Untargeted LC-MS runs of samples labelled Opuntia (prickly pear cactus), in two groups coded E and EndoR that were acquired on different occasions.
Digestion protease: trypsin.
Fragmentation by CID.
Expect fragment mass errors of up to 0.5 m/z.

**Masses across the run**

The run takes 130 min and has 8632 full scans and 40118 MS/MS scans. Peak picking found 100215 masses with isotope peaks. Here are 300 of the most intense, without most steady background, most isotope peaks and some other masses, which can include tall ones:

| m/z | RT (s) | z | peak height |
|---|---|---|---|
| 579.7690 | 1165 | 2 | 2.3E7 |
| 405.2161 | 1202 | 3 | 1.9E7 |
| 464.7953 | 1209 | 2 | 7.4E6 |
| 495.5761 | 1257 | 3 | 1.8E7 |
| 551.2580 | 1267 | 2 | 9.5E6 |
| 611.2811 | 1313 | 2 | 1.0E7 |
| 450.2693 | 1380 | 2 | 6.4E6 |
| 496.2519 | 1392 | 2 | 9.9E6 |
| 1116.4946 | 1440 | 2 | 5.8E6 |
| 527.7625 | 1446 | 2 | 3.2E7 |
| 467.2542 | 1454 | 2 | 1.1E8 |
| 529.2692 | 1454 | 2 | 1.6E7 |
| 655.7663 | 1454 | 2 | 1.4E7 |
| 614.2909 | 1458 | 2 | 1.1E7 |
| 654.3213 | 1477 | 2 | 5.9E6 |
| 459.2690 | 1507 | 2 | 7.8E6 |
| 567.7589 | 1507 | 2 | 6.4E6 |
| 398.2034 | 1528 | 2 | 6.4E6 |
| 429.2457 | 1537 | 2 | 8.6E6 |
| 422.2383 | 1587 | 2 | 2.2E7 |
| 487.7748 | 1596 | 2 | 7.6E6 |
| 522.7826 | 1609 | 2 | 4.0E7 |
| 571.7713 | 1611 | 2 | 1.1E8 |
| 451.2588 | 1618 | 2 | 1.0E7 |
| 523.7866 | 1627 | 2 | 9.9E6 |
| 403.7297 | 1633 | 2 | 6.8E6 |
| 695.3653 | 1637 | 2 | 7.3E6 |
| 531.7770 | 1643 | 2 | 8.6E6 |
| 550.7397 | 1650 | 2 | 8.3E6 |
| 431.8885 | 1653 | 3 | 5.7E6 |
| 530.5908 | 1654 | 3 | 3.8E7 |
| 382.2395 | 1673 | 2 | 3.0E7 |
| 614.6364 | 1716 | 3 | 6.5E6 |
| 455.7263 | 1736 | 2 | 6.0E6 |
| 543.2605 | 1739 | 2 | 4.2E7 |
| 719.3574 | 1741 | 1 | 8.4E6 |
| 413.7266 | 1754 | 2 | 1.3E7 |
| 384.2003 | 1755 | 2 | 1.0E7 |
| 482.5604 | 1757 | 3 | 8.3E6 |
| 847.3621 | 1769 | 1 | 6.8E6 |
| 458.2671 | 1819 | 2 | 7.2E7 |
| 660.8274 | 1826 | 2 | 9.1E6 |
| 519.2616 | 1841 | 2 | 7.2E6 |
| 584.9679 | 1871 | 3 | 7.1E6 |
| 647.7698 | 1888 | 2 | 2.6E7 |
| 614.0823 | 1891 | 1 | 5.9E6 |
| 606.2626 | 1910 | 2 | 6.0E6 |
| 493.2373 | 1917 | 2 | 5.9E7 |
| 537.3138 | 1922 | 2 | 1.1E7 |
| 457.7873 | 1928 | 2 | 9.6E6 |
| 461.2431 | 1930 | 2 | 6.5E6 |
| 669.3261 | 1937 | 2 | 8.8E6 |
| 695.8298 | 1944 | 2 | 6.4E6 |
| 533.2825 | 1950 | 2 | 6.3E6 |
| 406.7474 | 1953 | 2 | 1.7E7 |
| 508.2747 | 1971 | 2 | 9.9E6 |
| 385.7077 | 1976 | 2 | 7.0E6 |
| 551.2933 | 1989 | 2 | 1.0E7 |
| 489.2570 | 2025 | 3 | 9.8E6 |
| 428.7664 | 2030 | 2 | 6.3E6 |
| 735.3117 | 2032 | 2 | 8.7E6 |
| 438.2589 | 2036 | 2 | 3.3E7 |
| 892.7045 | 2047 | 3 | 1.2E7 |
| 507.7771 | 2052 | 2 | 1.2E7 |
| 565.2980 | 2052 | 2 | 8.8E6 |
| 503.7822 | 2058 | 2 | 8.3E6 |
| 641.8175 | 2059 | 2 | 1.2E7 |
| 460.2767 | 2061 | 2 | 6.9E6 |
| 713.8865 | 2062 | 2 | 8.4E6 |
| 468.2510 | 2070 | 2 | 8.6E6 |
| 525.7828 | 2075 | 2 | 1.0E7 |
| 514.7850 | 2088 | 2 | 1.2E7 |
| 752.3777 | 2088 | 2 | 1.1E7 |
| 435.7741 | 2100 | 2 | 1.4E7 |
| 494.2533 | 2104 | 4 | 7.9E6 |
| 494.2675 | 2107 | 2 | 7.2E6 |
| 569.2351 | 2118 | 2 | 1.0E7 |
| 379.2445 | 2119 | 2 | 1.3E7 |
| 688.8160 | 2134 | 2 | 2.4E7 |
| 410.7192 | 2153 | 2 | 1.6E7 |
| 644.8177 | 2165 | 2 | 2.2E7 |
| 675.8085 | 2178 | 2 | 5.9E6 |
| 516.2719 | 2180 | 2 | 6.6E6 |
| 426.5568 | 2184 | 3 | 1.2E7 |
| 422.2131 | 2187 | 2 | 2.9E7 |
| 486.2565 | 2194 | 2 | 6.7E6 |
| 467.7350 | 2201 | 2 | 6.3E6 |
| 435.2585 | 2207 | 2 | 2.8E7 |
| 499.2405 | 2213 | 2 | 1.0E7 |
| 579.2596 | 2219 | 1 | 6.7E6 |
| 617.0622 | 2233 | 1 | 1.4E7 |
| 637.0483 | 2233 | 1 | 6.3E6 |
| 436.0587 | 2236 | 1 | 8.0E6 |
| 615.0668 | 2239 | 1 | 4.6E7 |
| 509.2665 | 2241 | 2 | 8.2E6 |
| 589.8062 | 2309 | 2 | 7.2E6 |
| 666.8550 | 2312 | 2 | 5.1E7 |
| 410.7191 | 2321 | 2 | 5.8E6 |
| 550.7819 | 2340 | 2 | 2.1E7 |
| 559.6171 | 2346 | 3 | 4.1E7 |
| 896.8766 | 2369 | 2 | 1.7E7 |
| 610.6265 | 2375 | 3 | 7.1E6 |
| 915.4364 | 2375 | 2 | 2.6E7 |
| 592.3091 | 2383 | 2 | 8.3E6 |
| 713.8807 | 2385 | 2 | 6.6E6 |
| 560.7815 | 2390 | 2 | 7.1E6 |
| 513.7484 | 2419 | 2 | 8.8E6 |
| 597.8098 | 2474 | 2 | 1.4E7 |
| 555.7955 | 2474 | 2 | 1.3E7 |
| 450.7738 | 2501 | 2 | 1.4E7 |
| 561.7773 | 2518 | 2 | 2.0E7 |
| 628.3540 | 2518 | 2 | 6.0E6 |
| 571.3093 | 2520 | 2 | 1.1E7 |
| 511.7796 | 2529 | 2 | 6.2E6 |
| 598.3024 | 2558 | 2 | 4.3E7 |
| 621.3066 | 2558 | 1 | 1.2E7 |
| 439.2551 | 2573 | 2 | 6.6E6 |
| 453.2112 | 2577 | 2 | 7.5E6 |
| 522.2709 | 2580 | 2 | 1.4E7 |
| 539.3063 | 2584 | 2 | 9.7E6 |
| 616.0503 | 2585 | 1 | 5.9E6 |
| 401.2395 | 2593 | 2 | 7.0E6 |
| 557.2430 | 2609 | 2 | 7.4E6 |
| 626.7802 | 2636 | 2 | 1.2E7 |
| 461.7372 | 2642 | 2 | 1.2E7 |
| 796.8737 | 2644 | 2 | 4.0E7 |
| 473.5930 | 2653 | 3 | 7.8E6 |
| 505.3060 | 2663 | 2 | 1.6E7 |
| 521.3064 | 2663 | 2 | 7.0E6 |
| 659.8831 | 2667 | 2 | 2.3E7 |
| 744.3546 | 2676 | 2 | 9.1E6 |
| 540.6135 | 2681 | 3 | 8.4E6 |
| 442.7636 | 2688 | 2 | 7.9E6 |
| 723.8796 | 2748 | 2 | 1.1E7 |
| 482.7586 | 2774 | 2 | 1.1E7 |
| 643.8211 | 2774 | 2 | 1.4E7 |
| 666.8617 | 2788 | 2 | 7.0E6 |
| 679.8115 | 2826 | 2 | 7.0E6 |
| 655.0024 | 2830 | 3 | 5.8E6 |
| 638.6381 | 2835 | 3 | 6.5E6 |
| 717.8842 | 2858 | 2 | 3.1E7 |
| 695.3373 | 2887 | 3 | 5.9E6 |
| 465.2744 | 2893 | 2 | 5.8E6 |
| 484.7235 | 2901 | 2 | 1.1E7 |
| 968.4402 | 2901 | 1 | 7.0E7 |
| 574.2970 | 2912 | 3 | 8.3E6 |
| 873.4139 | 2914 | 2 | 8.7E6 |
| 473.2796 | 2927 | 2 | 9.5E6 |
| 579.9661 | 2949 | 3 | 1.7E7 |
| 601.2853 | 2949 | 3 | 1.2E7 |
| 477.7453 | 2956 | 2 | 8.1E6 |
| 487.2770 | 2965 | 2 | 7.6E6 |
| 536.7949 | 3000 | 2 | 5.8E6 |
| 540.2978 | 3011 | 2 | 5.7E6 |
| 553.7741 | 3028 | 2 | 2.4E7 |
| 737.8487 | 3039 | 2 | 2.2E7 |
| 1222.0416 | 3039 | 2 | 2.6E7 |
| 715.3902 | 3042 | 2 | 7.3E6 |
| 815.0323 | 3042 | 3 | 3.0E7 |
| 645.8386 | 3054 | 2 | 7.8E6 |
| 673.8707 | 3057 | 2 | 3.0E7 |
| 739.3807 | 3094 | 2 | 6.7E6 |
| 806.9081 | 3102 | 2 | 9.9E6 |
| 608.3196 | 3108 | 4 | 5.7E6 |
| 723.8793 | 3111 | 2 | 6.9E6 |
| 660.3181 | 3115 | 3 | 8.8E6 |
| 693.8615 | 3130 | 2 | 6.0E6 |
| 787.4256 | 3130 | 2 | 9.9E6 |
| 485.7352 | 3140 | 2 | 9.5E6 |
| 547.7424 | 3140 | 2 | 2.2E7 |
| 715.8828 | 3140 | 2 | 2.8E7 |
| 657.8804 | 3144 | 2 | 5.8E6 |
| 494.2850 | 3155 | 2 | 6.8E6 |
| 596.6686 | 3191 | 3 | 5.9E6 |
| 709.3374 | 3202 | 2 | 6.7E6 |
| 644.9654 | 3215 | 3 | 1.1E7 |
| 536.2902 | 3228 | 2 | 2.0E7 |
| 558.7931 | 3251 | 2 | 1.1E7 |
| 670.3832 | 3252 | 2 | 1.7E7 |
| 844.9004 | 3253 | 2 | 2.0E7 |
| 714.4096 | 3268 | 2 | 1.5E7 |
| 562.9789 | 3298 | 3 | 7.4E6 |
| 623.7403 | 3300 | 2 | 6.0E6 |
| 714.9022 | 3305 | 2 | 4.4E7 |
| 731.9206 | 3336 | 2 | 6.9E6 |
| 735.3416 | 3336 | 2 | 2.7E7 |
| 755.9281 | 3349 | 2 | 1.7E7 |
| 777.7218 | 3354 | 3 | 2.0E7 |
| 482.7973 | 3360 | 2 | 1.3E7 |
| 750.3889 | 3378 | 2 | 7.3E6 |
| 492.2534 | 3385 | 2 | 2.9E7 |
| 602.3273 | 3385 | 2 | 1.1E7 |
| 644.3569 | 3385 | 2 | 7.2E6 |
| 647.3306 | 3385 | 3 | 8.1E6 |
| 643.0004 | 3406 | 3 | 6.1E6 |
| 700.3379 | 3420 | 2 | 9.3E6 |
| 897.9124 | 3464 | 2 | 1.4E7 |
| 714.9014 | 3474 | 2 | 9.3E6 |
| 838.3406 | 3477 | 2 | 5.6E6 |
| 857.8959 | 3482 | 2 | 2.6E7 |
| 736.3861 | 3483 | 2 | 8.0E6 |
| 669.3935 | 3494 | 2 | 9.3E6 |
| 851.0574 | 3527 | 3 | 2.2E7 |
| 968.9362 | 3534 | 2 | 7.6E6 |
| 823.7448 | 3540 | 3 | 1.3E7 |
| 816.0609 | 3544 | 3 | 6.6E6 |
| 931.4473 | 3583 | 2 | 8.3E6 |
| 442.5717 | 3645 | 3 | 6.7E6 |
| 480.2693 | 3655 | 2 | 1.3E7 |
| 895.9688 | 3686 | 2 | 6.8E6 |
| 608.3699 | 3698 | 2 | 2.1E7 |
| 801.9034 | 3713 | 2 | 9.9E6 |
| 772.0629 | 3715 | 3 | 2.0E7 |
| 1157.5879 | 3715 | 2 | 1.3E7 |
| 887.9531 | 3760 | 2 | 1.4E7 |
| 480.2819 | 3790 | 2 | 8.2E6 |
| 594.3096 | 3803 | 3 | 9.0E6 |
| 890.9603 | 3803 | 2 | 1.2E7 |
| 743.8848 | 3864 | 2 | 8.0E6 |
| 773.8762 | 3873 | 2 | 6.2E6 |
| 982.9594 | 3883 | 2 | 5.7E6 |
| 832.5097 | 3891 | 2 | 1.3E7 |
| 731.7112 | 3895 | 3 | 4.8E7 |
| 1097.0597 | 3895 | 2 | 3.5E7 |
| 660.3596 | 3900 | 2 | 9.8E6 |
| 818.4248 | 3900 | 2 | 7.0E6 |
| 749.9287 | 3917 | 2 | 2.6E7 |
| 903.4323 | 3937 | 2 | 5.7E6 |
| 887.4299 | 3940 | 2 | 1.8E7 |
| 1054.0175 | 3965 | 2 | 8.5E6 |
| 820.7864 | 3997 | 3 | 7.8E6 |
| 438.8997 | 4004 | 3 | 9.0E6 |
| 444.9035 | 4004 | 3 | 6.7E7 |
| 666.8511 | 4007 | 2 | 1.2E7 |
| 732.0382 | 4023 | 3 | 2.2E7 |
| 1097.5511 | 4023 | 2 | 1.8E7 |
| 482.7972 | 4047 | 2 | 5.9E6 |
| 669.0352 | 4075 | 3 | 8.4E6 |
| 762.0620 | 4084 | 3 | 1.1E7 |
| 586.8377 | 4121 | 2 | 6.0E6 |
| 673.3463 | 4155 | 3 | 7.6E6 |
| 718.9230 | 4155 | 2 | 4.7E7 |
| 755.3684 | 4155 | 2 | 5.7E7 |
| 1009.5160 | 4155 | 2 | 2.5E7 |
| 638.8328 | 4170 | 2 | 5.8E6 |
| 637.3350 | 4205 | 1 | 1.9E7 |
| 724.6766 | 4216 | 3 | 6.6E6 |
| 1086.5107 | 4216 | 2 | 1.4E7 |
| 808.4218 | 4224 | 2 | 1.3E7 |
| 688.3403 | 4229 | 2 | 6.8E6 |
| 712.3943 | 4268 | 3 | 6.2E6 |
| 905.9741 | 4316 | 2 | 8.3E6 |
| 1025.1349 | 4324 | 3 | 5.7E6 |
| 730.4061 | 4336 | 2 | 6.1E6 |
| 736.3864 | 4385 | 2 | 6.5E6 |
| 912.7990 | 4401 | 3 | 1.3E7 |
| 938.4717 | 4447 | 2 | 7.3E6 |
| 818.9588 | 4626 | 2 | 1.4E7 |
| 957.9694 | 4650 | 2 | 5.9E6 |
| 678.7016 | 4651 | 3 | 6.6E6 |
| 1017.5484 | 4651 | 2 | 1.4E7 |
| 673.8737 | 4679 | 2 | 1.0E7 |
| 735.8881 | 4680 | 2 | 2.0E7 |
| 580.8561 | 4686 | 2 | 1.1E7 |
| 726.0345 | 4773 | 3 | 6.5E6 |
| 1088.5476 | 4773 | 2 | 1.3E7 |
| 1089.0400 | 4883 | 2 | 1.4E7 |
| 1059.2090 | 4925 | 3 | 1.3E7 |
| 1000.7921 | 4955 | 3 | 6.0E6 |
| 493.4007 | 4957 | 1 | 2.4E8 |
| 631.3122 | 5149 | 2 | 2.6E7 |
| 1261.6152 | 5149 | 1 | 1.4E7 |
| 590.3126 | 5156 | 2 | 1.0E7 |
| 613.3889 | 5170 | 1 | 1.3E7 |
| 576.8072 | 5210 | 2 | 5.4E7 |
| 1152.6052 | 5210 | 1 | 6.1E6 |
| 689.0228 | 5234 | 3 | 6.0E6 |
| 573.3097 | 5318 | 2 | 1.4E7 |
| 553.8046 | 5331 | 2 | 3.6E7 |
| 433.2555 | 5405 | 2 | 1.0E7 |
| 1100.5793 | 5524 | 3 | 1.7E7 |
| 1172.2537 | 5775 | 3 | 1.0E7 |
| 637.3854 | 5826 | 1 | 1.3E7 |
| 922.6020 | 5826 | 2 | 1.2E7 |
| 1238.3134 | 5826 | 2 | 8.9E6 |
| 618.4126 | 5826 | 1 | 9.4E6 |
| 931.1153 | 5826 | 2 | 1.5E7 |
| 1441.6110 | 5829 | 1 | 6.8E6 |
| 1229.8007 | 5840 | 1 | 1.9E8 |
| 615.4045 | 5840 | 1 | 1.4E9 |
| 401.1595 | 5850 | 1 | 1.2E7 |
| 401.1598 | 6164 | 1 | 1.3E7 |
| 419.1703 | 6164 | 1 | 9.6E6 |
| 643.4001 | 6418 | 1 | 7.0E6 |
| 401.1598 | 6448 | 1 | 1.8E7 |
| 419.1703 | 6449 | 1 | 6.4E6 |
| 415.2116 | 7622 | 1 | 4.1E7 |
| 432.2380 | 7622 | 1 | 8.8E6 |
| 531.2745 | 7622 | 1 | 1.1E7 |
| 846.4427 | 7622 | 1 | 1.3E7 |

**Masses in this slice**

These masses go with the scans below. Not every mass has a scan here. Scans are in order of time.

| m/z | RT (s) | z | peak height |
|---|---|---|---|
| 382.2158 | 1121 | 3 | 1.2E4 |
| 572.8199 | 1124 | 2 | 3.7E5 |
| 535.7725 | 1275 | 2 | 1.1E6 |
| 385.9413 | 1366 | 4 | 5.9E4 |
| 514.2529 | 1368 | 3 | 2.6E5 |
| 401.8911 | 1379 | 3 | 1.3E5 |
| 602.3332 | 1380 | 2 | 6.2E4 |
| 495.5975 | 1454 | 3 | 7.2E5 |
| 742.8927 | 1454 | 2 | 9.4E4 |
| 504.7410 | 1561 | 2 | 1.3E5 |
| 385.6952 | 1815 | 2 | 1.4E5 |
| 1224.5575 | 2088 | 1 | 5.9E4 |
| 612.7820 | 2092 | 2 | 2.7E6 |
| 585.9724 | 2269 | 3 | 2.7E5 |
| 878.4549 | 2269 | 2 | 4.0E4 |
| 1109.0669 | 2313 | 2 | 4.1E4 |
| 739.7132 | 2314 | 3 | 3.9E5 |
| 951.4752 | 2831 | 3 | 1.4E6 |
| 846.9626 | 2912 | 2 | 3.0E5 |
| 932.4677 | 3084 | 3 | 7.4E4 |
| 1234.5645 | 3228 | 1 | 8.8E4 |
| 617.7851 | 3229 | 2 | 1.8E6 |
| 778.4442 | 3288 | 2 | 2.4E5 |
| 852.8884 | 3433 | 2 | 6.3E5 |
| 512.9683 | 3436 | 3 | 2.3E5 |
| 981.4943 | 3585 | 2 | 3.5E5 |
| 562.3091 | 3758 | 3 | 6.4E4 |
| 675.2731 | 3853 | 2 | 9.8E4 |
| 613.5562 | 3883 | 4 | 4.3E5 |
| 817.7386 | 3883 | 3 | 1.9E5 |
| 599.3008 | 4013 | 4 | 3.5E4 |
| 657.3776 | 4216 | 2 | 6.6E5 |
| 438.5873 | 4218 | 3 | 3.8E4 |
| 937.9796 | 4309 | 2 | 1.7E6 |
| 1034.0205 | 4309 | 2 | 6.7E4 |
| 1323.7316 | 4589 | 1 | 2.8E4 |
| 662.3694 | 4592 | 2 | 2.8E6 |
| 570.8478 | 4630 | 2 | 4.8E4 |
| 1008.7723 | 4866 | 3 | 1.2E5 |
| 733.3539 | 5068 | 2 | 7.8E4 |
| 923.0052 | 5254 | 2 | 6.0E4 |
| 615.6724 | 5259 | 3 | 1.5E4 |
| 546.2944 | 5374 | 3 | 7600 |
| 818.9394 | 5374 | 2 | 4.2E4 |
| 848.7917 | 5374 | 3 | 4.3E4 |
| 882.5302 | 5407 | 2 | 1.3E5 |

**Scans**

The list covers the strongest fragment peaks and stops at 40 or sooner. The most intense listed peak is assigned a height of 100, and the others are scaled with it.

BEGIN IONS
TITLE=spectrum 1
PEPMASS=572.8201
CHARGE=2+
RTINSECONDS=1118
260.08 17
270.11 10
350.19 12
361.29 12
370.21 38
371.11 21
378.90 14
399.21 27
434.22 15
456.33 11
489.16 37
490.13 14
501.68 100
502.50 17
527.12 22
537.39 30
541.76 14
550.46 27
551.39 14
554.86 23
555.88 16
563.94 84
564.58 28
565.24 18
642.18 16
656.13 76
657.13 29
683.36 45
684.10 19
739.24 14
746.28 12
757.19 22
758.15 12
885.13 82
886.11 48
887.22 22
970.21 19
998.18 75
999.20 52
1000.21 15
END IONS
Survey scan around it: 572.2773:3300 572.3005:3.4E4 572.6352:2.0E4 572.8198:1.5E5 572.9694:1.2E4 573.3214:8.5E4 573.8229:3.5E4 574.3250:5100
Fragment matches:
ion	m/z
y2	260.08
y4	489.16
y6	746.28
b2	270.11
b3	399.21
b4	527.12
b5	656.13
b6	757.19
b7	885.13
b6-H2O	739.24
precursor-H2O 2+	563.94
y4 M+1	490.13
b5 M+1	657.13
b6 M+1	758.15
b7 M+1	886.11
Hits:
#1 RLEQETQIK (prob. 99%)

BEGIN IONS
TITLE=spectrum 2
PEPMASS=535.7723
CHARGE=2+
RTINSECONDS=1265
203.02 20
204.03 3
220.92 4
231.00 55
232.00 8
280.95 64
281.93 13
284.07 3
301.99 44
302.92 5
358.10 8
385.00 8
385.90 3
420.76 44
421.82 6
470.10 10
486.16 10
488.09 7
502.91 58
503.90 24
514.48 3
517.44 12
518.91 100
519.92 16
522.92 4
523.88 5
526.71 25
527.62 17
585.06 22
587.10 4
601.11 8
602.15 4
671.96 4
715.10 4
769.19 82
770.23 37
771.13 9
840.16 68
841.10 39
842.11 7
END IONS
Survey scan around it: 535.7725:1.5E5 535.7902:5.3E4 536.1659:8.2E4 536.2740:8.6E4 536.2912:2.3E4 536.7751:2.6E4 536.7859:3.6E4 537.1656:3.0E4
Fragment matches:
ion	m/z
y5	601.11
y7	769.19
y7 2+	385.00
y8	840.16
y8 2+	420.76
b2	231.00
b3	301.99
b5	470.10
y4-H2O	486.16
b3-H2O	284.07
a2	203.02
precursor-H2O 2+	526.71
y5 M+1	602.15
y7 M+1	770.23
y8 M+1	841.10
Hits:
#1 TEAPAPVEEK (prob. 99%)

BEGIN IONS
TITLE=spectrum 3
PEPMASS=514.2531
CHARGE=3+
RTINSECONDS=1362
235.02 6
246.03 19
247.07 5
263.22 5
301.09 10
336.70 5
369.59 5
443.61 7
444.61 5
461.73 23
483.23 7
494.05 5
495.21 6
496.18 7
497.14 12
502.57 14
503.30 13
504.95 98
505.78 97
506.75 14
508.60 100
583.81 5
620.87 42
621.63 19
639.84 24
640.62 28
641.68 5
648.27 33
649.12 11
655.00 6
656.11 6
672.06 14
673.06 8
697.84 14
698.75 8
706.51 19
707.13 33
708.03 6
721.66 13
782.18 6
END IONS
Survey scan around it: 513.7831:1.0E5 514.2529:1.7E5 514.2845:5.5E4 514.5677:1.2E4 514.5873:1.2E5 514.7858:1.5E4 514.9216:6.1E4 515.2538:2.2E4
Fragment matches:
ion	m/z
y2	246.03
y5	672.06
y5 2+	336.70
y7 2+	443.61
y10 2+	620.87
y12 2+	707.13
b3	301.09
b10 2+	583.81
b11 2+	648.27
y4-NH3	495.21
b7-H2O 2+	369.59
b12 2+ or y12-H2O 2+	697.84
Hits:
#1 KGDPQETIC[Carbamidomethyl]HEVK (prob. 99%)

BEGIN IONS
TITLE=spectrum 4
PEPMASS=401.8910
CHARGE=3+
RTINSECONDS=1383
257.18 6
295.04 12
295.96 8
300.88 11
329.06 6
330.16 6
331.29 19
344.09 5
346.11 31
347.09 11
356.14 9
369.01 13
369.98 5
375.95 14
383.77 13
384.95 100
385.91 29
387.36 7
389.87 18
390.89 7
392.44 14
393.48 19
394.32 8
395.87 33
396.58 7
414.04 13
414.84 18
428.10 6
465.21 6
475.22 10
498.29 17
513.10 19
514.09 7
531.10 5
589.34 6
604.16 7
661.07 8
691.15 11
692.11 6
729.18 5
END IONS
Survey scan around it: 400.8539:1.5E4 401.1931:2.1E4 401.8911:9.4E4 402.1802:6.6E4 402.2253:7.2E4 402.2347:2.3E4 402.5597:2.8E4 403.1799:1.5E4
Fragment matches:
ion	m/z
y4	375.95
y5	475.22
y6	604.16
y7	691.15
y7 2+	346.11
b4	414.04
b5	513.10
b7	729.18
b8 2+	414.84
b9 2+	465.21
b7-H2O 2+	356.14
b5 M+1	514.09
y7 M+1	692.11
Hits:
#1 KGEVVSEVTGAK (prob. 98%)

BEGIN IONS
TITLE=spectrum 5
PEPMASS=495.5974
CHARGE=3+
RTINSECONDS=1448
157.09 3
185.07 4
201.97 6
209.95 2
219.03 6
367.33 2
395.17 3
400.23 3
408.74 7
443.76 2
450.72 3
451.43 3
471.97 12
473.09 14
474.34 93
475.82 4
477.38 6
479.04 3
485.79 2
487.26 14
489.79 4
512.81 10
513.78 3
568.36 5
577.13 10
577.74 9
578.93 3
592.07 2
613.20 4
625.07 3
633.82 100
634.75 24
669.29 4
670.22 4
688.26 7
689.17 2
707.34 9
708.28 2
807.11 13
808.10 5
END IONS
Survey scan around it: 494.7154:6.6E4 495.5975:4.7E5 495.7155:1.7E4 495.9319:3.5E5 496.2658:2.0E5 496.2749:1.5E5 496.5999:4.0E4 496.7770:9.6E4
Fragment matches:
ion	m/z
y6	688.26
y7 2+	408.74
y8 2+	477.38
y9 2+	512.81
y10 2+	577.13
y11 2+	633.82
y12 2+	707.34
y12 3+	471.97
b2	219.03
b6	669.29
y6 M+1	689.17
Hits:
#1 AM[Oxidation]IEAHKGEEILK (prob. 99%)

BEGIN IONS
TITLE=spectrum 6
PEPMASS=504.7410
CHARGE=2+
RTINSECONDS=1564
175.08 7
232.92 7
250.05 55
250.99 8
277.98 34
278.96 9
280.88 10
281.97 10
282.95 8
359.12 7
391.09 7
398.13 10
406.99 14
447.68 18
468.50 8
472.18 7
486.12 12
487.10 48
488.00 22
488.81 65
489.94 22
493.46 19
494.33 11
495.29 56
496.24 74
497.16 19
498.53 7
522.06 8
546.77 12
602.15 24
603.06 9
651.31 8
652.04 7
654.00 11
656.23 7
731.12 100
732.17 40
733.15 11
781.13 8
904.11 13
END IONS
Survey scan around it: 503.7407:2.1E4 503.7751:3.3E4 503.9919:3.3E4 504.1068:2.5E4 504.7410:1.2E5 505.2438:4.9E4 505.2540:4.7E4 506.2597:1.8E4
Fragment matches:
ion	m/z
y1	175.08
y3	359.12
y4	487.10
y5	602.15
y6	731.12
y7 2+	447.68
b2	277.98
b3	406.99
b4	522.06
a2	250.05
precursor-H2O 2+	495.29
y5 M+1	603.06
y6 M+1	732.17
Hits:
#1 NYEDQALR (prob. 99%)

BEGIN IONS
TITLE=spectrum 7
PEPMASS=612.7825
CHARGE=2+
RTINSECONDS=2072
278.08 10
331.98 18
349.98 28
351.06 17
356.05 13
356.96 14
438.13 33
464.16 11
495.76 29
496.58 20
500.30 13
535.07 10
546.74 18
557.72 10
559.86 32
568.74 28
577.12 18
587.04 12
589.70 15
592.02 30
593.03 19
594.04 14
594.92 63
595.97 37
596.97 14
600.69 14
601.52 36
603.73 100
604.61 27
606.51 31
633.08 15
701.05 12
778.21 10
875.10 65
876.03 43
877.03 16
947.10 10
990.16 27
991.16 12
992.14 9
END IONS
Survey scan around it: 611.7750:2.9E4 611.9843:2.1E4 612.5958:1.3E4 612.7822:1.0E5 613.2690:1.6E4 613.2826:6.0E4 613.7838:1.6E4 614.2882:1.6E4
Fragment matches:
ion	m/z
y2	278.08
y4	464.16
y5	592.02
y7	778.21
y8	875.10
y8 2+	438.13
y9	990.16
y9 2+	495.76
b3	349.98
b6	633.08
b9	947.10
b3-H2O	331.98
precursor-H2O 2+	603.73
y8 M+1	876.03
y9 M+1	991.16
Hits:
#1 FSDPSVQADMK (prob. 99%)

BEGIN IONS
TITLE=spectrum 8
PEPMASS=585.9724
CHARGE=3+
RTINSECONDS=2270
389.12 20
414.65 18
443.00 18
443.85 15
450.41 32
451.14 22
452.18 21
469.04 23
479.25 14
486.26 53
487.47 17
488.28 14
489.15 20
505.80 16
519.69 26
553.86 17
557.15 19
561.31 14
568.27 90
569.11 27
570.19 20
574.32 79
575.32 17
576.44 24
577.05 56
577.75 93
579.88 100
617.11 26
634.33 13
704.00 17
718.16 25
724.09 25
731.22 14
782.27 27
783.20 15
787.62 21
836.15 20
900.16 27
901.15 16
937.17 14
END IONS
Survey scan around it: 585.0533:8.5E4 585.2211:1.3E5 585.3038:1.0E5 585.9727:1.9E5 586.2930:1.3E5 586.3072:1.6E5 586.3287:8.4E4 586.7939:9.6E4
Fragment matches:
ion	m/z
y4	489.15
y5	617.11
y6	718.16
b6	782.27
b10 2+	519.69
b12 2+	634.33
b11-H2O 2+	561.31
precursor-H2O 3+	579.88
b6 M+1	783.20
Hits:
#1 YKVDYIAGGATQNSIR (prob. 90%)

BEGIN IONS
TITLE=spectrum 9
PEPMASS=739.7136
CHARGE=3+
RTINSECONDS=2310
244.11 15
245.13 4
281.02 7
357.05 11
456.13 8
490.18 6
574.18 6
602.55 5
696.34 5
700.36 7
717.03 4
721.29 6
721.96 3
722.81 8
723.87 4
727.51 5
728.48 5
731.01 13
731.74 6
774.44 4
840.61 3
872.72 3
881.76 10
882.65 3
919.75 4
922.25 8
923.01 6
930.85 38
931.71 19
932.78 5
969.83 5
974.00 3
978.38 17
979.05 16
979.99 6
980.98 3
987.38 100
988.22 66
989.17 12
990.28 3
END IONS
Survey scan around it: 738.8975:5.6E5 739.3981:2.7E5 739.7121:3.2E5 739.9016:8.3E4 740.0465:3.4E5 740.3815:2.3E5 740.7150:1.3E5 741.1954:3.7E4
Fragment matches:
ion	m/z
y2	244.11
y3	357.05
y4	456.13
b12 2+	574.18
b13 2+	602.55
b15 2+	731.01
b16 2+	774.44
b18 2+	881.76
b19 2+	930.85
b20 2+	987.38
b20-H2O 2+	978.38
Hits:
#1 GHAPDGQNVAAEGQQSTIVIPK (prob. 90%)

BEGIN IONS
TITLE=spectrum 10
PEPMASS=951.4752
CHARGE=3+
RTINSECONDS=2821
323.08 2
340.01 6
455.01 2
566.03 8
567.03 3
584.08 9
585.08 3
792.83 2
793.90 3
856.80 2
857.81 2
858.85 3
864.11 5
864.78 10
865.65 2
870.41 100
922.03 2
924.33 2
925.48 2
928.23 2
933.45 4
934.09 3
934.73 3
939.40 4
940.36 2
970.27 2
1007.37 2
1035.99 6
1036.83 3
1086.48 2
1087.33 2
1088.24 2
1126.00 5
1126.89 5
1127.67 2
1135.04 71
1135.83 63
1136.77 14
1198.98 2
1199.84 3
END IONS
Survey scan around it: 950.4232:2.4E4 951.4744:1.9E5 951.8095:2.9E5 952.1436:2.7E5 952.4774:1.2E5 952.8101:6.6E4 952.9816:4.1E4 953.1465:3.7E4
Fragment matches:
ion	m/z
y18 2+	1007.37
y19 2+	1035.99
y22 2+	1198.98
y24 3+	870.41
b5	584.08
b21 2+ or y21 2+	1135.04
b5 M+1	585.08
Hits:
#1 EDPNQPTGTSLQNC[Carbamidomethyl]QIVSSPDLKPVK (prob. 90%)

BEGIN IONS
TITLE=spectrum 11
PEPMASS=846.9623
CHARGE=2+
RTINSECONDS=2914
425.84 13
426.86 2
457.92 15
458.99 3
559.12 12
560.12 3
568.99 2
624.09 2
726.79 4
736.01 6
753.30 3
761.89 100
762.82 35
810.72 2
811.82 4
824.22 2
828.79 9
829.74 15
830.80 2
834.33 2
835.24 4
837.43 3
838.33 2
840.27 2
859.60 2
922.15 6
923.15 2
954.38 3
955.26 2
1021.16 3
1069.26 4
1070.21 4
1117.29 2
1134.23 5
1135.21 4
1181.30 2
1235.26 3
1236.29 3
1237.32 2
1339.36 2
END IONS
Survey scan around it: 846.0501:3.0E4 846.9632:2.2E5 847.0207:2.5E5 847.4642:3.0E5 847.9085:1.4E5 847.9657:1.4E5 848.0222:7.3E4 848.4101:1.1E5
Fragment matches:
ion	m/z
y4	457.92
y5	559.12
y9	954.38
y10	1069.26
y14 2+	761.89
b6	624.09
b10	1021.16
b11	1134.23
b12	1235.26
b8-H2O	835.24
b11-NH3	1117.29
a9	922.15
y4 M+1	458.99
y5 M+1	560.12
y9 M+1	955.26
Hits:
#1 AVPENIDNPAITPITK (prob. 99%)

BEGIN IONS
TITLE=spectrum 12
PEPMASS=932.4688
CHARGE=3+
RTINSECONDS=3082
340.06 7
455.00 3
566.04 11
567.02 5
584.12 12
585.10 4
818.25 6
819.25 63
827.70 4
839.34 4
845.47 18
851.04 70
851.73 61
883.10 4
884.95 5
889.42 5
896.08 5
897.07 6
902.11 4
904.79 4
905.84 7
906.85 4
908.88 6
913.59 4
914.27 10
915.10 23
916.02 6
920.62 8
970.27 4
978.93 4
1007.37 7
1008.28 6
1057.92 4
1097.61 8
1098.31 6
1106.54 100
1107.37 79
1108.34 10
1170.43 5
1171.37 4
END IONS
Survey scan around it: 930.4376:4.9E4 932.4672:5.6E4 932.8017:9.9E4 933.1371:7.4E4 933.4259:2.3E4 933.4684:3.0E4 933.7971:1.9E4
Fragment matches:
ion	m/z
y16 2+	884.95
y18 2+	978.93
b5	584.12
b8	839.34
b17 2+	913.59
b5-H2O	566.04
y24-H2O 3+ or y24-NH3 3+	845.47
y24 3+ or b24 3+	851.04
b21-H2O 2+ or y21-H2O 2+	1097.61
y21 2+ or b21 2+	1106.54
b5-H2O M+1	567.02
b5 M+1	585.10
Hits:
#1 EDPNQPTGTSLQNCQIVSSPDLKPVK (prob. 90%)

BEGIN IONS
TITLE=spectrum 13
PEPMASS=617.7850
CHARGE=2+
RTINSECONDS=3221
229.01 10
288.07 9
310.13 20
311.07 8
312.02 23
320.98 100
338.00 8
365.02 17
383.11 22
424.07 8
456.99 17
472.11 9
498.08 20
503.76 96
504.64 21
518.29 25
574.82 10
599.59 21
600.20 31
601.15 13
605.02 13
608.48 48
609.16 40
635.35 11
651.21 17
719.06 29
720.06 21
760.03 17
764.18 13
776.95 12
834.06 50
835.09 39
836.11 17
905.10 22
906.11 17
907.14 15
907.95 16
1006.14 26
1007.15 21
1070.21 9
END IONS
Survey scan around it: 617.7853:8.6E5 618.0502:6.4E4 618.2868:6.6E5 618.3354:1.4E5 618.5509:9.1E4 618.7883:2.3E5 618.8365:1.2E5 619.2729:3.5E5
Fragment matches:
ion	m/z
y2	310.13
y3	456.99
y5	719.06
y6	834.06
y7	905.10
y8	1006.14
y8 2+	503.76
b2	229.01
b3-H2O	312.02
b4-H2O	383.11
b5-H2O	498.08
b7-H2O	760.03
b9-H2O	1070.21
precursor-H2O 2+	608.48
y8 M+1	1007.15
Hits:
#1 EVTADDFFYK (prob. 90%)

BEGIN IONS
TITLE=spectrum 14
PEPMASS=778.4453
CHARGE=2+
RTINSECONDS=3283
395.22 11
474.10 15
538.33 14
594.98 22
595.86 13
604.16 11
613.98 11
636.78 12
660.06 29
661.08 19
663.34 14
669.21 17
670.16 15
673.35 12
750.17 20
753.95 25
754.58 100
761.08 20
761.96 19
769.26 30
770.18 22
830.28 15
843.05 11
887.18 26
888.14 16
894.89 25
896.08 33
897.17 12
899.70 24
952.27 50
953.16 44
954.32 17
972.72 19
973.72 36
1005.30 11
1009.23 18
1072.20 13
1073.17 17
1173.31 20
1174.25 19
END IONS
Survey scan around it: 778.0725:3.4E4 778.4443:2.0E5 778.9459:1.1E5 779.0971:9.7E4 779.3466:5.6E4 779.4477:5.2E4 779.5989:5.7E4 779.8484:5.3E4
Fragment matches:
ion	m/z
y4	474.10
y6	660.06
y8	830.28
y9	887.18
y12	1072.20
y13	1173.31
y14 2+	636.78
b8	669.21
b11	896.08
precursor-H2O 2+	769.26
y9 M+1	888.14
b11 M+1	897.17
Hits:
#1 VALVTGGAGGIGESIVR (prob. 99%)

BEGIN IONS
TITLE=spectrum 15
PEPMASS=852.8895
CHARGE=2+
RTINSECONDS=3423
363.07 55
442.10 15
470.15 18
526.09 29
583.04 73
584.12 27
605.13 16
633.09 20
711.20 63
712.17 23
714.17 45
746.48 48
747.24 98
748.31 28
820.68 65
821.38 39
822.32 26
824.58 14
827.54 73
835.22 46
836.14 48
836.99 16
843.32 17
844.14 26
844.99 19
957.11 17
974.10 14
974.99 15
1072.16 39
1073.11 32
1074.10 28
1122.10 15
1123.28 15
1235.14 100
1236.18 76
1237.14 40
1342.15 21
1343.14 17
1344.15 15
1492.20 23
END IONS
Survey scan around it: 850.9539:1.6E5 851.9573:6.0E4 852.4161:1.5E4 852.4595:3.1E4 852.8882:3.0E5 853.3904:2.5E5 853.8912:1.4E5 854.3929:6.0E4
Fragment matches:
ion	m/z
y3	363.07
y4	526.09
y5	583.04
y6	714.17
y7	843.32
y8	957.11
y9	1072.16
y10	1235.14
y11 2+	711.20
y12	1492.20
y12 2+	747.24
b4	470.15
b5	633.09
b9	1122.10
b11	1342.15
b8-NH3	974.10
a4	442.10
a5	605.13
y5 M+1	584.12
y9 M+1	1073.11
y10 M+1	1236.18
b11 M+1	1343.14
Hits:
#1 LVAWYDNEMGYSTR (prob. 99%)

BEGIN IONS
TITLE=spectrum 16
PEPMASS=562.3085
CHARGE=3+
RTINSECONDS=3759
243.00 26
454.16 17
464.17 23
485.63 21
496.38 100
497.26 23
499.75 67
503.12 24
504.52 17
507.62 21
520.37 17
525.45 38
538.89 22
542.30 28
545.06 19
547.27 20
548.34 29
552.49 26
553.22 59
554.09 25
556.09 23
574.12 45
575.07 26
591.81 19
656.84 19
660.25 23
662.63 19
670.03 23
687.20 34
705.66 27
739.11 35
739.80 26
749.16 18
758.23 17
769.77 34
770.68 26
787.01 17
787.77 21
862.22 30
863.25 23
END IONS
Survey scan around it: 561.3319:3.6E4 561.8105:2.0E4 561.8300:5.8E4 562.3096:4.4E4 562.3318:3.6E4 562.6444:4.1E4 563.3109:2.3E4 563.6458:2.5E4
Fragment matches:
ion	m/z
y4	503.12
y5	574.12
y6	687.20
y7	758.23
b8 2+	464.17
b9 2+	499.75
b11 2+	591.81
b13 2+	705.66
b14 2+	769.77
b10-H2O 2+	547.27
Hits:
#1 KVEAELQEALANLEK (prob. 99%)

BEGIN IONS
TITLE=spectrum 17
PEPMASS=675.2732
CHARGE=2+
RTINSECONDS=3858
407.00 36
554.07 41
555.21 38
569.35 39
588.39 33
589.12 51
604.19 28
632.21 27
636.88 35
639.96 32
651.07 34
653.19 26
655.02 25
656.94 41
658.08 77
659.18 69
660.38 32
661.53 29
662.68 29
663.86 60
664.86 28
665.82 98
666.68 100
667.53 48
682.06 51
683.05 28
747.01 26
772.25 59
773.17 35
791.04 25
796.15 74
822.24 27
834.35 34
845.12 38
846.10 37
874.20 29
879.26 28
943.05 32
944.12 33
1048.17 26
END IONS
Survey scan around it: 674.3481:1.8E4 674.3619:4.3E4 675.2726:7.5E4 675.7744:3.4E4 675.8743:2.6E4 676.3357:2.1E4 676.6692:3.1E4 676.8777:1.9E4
Fragment matches:
ion	m/z
y3	407.00
y4	554.07
y6	682.06
y7	845.12
b7	796.15
b8	943.05
precursor-H2O 2+	665.82
y6 M+1	683.05
Hits:
#1 [Acetyl]-MESDYGAFMEK (prob. 98%)

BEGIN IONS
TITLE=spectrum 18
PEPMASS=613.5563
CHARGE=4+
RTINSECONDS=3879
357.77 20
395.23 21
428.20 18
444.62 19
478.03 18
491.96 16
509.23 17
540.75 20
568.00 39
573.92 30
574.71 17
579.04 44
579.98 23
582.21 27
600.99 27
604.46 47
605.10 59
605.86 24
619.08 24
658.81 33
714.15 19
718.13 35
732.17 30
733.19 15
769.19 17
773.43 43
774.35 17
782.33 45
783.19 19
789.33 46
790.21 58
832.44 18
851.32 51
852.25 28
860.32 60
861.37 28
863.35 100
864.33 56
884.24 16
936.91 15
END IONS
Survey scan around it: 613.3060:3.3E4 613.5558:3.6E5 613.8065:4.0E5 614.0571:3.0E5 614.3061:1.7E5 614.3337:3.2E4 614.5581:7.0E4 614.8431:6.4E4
Fragment matches:
ion	m/z
y4	478.03
y5	579.04
y12 2+	718.13
y13 2+	782.33
y15 2+	860.32
y15 3+	573.92
b5	619.08
b7	789.33
b7 2+	395.23
b8 2+	444.62
b9 2+	509.23
b14 2+	790.21
b15 2+	863.35
b16 2+	936.91
b17 3+	658.81
b6-H2O	714.15
b6 or b13 2+	732.17
Hits:
#1 KYEPTIGVEVHPLDFFTNC[Carbamidomethyl]GK (prob. 99%)

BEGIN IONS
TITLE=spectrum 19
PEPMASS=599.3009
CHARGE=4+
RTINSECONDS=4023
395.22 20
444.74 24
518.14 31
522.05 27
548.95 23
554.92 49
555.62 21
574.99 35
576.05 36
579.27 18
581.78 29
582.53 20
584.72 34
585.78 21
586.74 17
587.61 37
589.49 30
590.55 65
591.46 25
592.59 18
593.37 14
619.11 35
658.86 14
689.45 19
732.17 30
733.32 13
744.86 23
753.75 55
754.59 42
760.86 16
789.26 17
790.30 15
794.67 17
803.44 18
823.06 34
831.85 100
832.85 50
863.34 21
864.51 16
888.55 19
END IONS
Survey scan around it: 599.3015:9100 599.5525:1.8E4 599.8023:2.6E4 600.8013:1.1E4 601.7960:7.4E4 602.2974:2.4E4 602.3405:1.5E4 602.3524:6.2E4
Compared with scan 18, the neutral mass is about 57.02 Da lighter. The peaks in common include scan 18's b5, b7, b7 2+, b8 2+ and b15 2+. Moved by the same mass, divided by the ion's charge: that scan's y5 to 522.05, y12 2+ to 689.45, y13 2+ to 753.75, y15 2+ to 831.85, y15 3+ to 554.92.
Fragment matches:
ion	m/z
y5	522.05
y12 2+	689.45
y13 2+	753.75
y14 2+	803.44
y15 2+	831.85
y15 3+	554.92
b4	518.14
b5	619.11
b7	789.26
b7 2+	395.22
b8 2+	444.74
b15 2+	863.34
b15 3+	576.05
y18 3+ or b17 3+	658.86
b6 or b13 2+	732.17
y16 2+ or b8	888.55
Hits:
#1 KYEPTIGVEVHPLDFFTNCGK (prob. 99%)

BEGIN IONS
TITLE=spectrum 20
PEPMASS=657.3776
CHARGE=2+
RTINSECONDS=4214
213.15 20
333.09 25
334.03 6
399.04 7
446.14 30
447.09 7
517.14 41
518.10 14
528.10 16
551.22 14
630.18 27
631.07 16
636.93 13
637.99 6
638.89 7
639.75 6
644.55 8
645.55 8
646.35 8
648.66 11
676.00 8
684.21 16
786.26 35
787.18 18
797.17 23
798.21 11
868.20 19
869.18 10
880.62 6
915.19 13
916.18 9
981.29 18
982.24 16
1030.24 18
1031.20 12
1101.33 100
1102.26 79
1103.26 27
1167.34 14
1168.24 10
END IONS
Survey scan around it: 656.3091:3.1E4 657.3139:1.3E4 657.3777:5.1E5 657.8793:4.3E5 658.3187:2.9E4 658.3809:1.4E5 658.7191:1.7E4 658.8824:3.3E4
Fragment matches:
ion	m/z
y2	333.09
y3	446.14
y4	517.14
y5	630.18
y7	786.26
y8	915.19
y9	1030.24
y10	1101.33
y10 2+	551.22
b2	213.15
b4	399.04
b5	528.10
b7	684.21
b8	797.17
b9	868.20
b10	981.29
b11	1167.34
y3 M+1	447.09
y4 M+1	518.10
y7 M+1	787.18
b8 M+1	798.21
b9 M+1	869.18
y8 M+1	916.18
y9 M+1	1031.20
y10 M+1	1102.26
b11 M+1	1168.24
Hits:
#1 IVADEGVLALWK (prob. 99%)

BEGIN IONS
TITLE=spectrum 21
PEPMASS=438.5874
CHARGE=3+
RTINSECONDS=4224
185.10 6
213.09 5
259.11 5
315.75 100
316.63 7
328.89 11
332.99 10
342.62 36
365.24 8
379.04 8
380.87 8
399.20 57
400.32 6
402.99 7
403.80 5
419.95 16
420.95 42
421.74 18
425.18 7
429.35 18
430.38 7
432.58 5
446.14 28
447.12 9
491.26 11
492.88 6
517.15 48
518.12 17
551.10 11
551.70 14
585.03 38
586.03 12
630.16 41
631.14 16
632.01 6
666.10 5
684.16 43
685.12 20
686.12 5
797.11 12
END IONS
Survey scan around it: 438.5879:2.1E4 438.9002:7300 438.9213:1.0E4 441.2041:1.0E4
The same neutral mass as scan 20, in a different charge state and at about the same time. Shared peaks include scan 20's b2, b7, y2, y3, y4, y5 and y10 2+.
Fragment matches:
ion	m/z
y2	332.99
y3	446.14
y4	517.15
y4 2+	259.11
y5	630.16
y5 2+	315.75
y6 2+	365.24
y10 2+	551.70
b2	213.09
b6	585.03
b7	684.16
b7 2+	342.62
b8 2+	399.20
b10 2+	491.26
b7-H2O	666.10
a2	185.10
precursor-H2O 3+	432.58
y3 M+1	447.12
y4 M+1	518.12
b6 M+1	586.03
y5 M+1	631.14
b7 M+1	685.12
Hits:
#1 IVADEGVLALWK (prob. 99%)

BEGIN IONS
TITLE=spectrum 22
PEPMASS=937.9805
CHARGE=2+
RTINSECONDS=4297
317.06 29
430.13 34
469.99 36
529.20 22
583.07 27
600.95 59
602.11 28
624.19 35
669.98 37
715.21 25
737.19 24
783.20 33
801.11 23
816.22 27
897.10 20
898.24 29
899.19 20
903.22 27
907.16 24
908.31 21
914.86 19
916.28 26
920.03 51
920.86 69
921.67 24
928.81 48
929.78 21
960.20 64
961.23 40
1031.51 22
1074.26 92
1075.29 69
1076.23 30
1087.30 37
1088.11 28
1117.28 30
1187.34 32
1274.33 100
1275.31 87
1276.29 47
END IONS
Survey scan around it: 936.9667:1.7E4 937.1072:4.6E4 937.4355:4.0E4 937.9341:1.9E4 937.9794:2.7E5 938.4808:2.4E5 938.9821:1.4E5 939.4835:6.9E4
Fragment matches:
ion	m/z
y3	317.06
y4	430.13
y5	529.20
y7	715.21
y8	816.22
y9	903.22
y10	960.20
y11	1074.26
y12	1187.34
y13	1274.33
b5	600.95
b7	801.11
b5-H2O	583.07
b6-H2O	669.98
b8-H2O	897.10
b8-NH3	898.24
precursor-H2O 2+	928.81
b5 M+1	602.11
b8-NH3 M+1	899.19
y10 M+1	961.23
y11 M+1	1075.29
y13 M+1	1275.31
Hits:
#1 EGDWLSLNGSTGEVILGK (prob. 99%)

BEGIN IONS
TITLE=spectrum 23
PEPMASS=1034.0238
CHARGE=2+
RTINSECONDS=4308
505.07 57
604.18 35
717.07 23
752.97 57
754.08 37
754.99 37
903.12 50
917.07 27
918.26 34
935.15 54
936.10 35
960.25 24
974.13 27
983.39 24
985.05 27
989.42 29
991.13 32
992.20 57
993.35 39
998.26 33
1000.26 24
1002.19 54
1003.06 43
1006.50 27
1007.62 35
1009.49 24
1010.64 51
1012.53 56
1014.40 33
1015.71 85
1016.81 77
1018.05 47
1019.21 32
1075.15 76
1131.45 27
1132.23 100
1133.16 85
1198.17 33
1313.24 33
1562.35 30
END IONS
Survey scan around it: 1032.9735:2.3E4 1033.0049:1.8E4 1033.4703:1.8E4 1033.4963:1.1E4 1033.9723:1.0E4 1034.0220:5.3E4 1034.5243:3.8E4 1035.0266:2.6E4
Fragment matches:
ion	m/z
y4	505.07
y5	604.18
y6	717.07
y8	903.12
y10	1075.15
y11	1132.23
y14 2+	752.97
y18 2+	998.26
b8	935.15
b9	992.20
b15	1562.35
y9-H2O	1000.26
y18-H2O 2+	989.42
b8-H2O	917.07
b9-H2O	974.13
b8 M+1	936.10
b9 M+1	993.35
y11 M+1	1133.16
Hits:
#1 ATLYLEMLGGDGEIVETQK (prob. 99%)

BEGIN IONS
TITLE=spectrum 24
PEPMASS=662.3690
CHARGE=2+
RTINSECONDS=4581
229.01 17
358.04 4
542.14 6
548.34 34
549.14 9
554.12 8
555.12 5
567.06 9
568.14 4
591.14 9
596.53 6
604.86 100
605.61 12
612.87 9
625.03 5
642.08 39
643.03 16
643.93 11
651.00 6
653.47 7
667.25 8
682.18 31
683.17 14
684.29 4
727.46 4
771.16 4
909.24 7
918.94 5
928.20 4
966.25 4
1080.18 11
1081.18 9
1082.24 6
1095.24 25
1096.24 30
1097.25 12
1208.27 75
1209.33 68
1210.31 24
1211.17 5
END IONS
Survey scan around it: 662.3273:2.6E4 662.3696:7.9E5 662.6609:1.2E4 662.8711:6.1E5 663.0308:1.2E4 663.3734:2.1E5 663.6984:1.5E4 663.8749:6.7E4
Fragment matches:
ion	m/z
y6	682.18
y8	909.24
b5	642.08
b6	771.16
b5-NH3	625.03
y2 or b2	229.01
y9 2+ or b9 2+	548.34
y10 2+ or b10 2+	604.86
b9 or y9	1095.24
y10 or b10	1208.27
b5 M+1	643.03
y6 M+1	683.17
Hits:
#1 DIWNIEPVKLP (prob. 85%)
#2 IDWNIEPVKLP (prob. 10%)
The peaks leave doubt about the order of one residue pair.

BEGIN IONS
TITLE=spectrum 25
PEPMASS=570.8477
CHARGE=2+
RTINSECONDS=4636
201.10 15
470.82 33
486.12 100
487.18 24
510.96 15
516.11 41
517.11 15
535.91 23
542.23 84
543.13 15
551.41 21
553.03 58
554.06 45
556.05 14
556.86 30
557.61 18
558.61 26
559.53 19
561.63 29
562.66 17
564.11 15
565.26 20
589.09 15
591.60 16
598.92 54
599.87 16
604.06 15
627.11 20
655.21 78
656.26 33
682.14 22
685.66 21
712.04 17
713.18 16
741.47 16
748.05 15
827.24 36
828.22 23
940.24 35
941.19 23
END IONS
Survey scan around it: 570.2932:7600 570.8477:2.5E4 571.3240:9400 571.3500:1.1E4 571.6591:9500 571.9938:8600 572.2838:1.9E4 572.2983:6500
Fragment matches:
ion	m/z
y4	486.12
y5	598.92
y6	712.04
y7	827.24
y8	940.24
y8 2+	470.82
b2	201.10
b5	542.23
b6	655.21
precursor-H2O 2+	561.63
y4 M+1	487.18
b5 M+1	543.13
y5 M+1	599.87
b6 M+1	656.26
y7 M+1	828.22
y8 M+1	941.19
Hits:
#1 SLIDLLPEIK (prob. 99%)

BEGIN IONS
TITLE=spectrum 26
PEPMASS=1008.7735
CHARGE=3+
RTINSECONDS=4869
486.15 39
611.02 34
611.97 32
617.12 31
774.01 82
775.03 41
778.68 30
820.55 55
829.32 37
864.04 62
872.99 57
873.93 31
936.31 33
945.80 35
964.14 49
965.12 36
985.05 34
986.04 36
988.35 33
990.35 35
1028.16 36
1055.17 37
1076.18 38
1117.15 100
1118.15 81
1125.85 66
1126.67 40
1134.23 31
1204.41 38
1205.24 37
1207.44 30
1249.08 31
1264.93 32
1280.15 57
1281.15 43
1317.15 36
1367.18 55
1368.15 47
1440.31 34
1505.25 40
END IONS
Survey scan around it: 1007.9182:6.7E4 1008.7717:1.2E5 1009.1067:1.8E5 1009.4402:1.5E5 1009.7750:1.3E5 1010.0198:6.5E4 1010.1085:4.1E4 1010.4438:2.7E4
Fragment matches:
ion	m/z
y5	611.02
y6	774.01
y7	872.99
y9	1117.15
y10	1280.15
y11	1367.18
y20 2+	1204.41
y22 2+	1317.15
b5	617.12
b13 2+	778.68
b14 2+	829.32
b18 2+	1076.18
b19 2+	1125.85
b20 2+	1207.44
b21 2+	1264.93
y6 M+1	775.03
y7 M+1	873.93
y9 M+1	1118.15
y10 M+1	1281.15
y11 M+1	1368.15
Hits:
#1 M[Oxidation]NELLSEEGKDFFTSYDEVYDSFDK (prob. 90%)

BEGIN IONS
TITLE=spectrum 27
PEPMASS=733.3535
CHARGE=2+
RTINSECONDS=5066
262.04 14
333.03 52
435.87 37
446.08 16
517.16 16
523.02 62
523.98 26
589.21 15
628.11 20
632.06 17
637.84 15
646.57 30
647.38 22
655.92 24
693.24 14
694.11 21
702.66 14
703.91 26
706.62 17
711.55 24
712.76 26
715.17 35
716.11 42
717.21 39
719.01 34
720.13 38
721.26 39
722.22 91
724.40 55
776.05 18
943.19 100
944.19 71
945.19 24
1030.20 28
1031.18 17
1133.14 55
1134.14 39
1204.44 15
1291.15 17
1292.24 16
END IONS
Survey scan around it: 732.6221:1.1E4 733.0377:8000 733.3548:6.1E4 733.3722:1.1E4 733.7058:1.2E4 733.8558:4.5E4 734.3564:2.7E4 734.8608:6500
Fragment matches:
ion	m/z
y2	262.04
y3	333.03
y4	446.08
y5	517.16
y6	632.06
y9	943.19
y10	1030.20
y11 2+	589.21
y12 2+	646.57
b3	435.87
b4	523.02
b10	1133.14
b11	1204.44
b12	1291.15
precursor-H2O 2+	724.40
b4 M+1	523.98
y9 M+1	944.19
y10 M+1	1031.18
b10 M+1	1134.14
Hits:
#1 [Acetyl]-MDFSPLTDAIASR (prob. 99%)

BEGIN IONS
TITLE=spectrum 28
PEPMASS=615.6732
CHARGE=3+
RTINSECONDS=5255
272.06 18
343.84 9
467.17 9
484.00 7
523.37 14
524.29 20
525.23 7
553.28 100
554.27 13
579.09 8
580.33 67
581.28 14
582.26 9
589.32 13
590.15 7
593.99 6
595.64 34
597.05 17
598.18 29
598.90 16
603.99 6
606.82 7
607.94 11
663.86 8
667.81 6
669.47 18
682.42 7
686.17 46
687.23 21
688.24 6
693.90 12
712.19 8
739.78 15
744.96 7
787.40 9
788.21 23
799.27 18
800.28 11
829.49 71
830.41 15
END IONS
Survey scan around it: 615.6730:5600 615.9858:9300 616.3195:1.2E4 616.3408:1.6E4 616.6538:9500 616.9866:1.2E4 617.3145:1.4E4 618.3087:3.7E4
Fragment matches:
ion	m/z
y5	589.32
y6	686.17
y16 2+	829.49
b9 2+	467.17
b11 2+	580.33
b4-H2O	484.00
y7 or b15 2+	799.27
y6 M+1	687.23
Hits:
#1 WAMLGVAGM[Oxidation]LLPEVLTK (prob. 70%)
#2 WAM[Oxidation]LGVAGMLLPEVLTK (prob. 20%)
These differ only in where the modification sits.

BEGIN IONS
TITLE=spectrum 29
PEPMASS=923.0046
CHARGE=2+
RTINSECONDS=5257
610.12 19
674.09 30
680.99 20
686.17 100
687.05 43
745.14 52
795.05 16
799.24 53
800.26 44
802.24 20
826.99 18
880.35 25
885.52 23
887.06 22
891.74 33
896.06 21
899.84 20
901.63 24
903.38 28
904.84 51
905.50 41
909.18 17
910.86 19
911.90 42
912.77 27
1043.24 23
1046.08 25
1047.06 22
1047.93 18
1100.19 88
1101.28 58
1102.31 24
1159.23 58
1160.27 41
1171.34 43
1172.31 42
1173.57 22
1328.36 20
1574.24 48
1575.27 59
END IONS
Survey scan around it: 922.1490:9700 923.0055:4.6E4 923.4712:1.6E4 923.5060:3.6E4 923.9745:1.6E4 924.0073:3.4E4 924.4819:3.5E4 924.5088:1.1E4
Fragment matches:
ion	m/z
y6	686.17
y7	799.24
y9	1043.24
y10	1100.19
y11	1171.34
b6	674.09
b7	745.14
b8	802.24
b10	1046.08
b11	1159.23
y6 M+1	687.05
y10 M+1	1101.28
b11 M+1	1160.27
Hits:
#1 WAM[Oxidation]LGVAGMLLPEVLTK (prob. 90%)

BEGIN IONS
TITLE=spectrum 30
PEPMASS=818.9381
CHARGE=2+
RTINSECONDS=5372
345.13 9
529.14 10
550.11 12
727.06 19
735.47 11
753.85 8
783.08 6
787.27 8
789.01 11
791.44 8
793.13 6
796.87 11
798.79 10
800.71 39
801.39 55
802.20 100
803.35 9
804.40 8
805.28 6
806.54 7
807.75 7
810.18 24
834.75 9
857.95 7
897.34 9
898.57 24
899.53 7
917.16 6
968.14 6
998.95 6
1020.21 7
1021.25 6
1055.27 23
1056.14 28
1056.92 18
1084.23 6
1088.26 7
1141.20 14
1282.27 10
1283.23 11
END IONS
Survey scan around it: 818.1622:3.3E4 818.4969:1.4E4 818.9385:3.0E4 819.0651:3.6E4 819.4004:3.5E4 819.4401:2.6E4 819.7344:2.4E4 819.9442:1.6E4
Fragment matches:
ion	m/z
y4	550.11
y7	897.34
y8	968.14
y9	1055.27
y12	1282.27
y14 2+	727.06
Hits:
#1 ALGIGGLSAEFADIFR (prob. 90%)

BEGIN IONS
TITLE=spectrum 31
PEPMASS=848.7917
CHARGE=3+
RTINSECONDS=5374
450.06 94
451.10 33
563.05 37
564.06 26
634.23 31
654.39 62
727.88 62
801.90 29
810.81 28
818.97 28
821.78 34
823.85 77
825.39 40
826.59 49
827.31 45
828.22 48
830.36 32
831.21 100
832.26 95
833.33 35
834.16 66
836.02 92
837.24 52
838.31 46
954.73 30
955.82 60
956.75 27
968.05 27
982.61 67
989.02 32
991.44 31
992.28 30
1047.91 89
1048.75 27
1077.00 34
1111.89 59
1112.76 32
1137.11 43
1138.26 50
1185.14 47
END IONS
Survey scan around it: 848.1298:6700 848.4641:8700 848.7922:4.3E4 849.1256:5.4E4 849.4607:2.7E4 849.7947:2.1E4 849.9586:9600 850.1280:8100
Fragment matches:
ion	m/z
y4	450.06
y5	563.05
y6	634.23
b14 2+	654.39
b15 2+	727.88
b19 2+	955.82
b20 2+	991.44
b21 2+	1047.91
b22 2+	1077.00
b23 2+	1111.89
y4 M+1	451.10
Hits:
#1 PASQTPSQAVAVGIFQINTAIGAFR (prob. 60%)

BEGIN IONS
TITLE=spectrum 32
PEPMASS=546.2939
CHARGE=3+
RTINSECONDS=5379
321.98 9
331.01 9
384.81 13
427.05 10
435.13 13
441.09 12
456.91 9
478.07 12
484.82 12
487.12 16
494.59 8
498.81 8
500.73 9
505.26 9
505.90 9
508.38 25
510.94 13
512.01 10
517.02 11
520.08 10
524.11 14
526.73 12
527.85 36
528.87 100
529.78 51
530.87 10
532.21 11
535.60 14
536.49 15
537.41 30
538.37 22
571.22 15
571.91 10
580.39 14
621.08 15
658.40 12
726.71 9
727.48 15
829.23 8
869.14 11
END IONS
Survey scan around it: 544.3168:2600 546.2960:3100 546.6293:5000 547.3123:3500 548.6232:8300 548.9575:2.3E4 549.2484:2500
Fragment matches:
ion	m/z
y2	321.98
y3	435.13
y5	621.08
y8 2+	484.82
y9 2+	527.85
y14 2+	726.71
b10	869.14
b14 2+	658.40
Hits:
#1 ALGIGGLSAEFADIFR (prob. 90%)

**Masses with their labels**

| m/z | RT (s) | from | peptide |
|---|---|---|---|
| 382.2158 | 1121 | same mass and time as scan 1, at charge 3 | RLEQETQIK |
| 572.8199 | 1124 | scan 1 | RLEQETQIK |
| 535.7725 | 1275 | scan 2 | TEAPAPVEEK |
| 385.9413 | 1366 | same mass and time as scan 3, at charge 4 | KGDPQETIC[Carbamidomethyl]HEVK |
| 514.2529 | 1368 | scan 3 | KGDPQETIC[Carbamidomethyl]HEVK |
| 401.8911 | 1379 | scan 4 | KGEVVSEVTGAK |
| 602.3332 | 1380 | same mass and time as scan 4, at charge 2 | KGEVVSEVTGAK |
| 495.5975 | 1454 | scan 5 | AM[Oxidation]IEAHKGEEILK |
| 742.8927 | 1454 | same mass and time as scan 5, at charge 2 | AM[Oxidation]IEAHKGEEILK |
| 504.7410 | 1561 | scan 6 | NYEDQALR |
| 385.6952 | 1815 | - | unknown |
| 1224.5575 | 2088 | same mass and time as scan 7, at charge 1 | FSDPSVQADMK |
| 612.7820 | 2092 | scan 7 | FSDPSVQADMK |
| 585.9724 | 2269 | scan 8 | YKVDYIAGGATQNSIR |
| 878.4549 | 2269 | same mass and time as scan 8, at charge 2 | YKVDYIAGGATQNSIR |
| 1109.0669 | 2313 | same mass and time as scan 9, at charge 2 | GHAPDGQNVAAEGQQSTIVIPK |
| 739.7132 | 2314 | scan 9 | GHAPDGQNVAAEGQQSTIVIPK |
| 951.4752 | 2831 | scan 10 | EDPNQPTGTSLQNC[Carbamidomethyl]QIVSSPDLKPVK |
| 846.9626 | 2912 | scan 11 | AVPENIDNPAITPITK |
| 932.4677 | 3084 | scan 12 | EDPNQPTGTSLQNCQIVSSPDLKPVK |
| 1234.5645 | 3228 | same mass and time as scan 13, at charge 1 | EVTADDFFYK |
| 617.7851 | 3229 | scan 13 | EVTADDFFYK |
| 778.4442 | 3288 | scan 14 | VALVTGGAGGIGESIVR |
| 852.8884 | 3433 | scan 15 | LVAWYDNEMGYSTR |
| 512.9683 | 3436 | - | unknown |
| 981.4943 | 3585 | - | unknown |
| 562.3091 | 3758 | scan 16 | KVEAELQEALANLEK |
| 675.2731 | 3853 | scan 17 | [Acetyl]-MESDYGAFMEK |
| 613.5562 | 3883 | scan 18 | KYEPTIGVEVHPLDFFTNC[Carbamidomethyl]GK |
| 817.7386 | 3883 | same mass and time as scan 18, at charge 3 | KYEPTIGVEVHPLDFFTNC[Carbamidomethyl]GK |
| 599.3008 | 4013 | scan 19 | KYEPTIGVEVHPLDFFTNCGK |
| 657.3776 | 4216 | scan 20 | IVADEGVLALWK |
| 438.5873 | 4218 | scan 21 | IVADEGVLALWK |
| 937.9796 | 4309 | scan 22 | EGDWLSLNGSTGEVILGK |
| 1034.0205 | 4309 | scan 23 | ATLYLEMLGGDGEIVETQK |
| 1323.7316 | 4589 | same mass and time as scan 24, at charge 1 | DIWNIEPVKLP |
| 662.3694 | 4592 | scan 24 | DIWNIEPVKLP |
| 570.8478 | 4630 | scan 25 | SLIDLLPEIK |
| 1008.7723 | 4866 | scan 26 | M[Oxidation]NELLSEEGKDFFTSYDEVYDSFDK |
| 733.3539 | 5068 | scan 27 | [Acetyl]-MDFSPLTDAIASR |
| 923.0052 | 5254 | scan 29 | WAM[Oxidation]LGVAGMLLPEVLTK |
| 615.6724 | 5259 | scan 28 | WAMLGVAGM[Oxidation]LLPEVLTK (site uncertain) |
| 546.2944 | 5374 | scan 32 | ALGIGGLSAEFADIFR |
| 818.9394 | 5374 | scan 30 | ALGIGGLSAEFADIFR |
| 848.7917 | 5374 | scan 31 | PASQTPSQAVAVGIFQINTAIGAFR (uncertain) |
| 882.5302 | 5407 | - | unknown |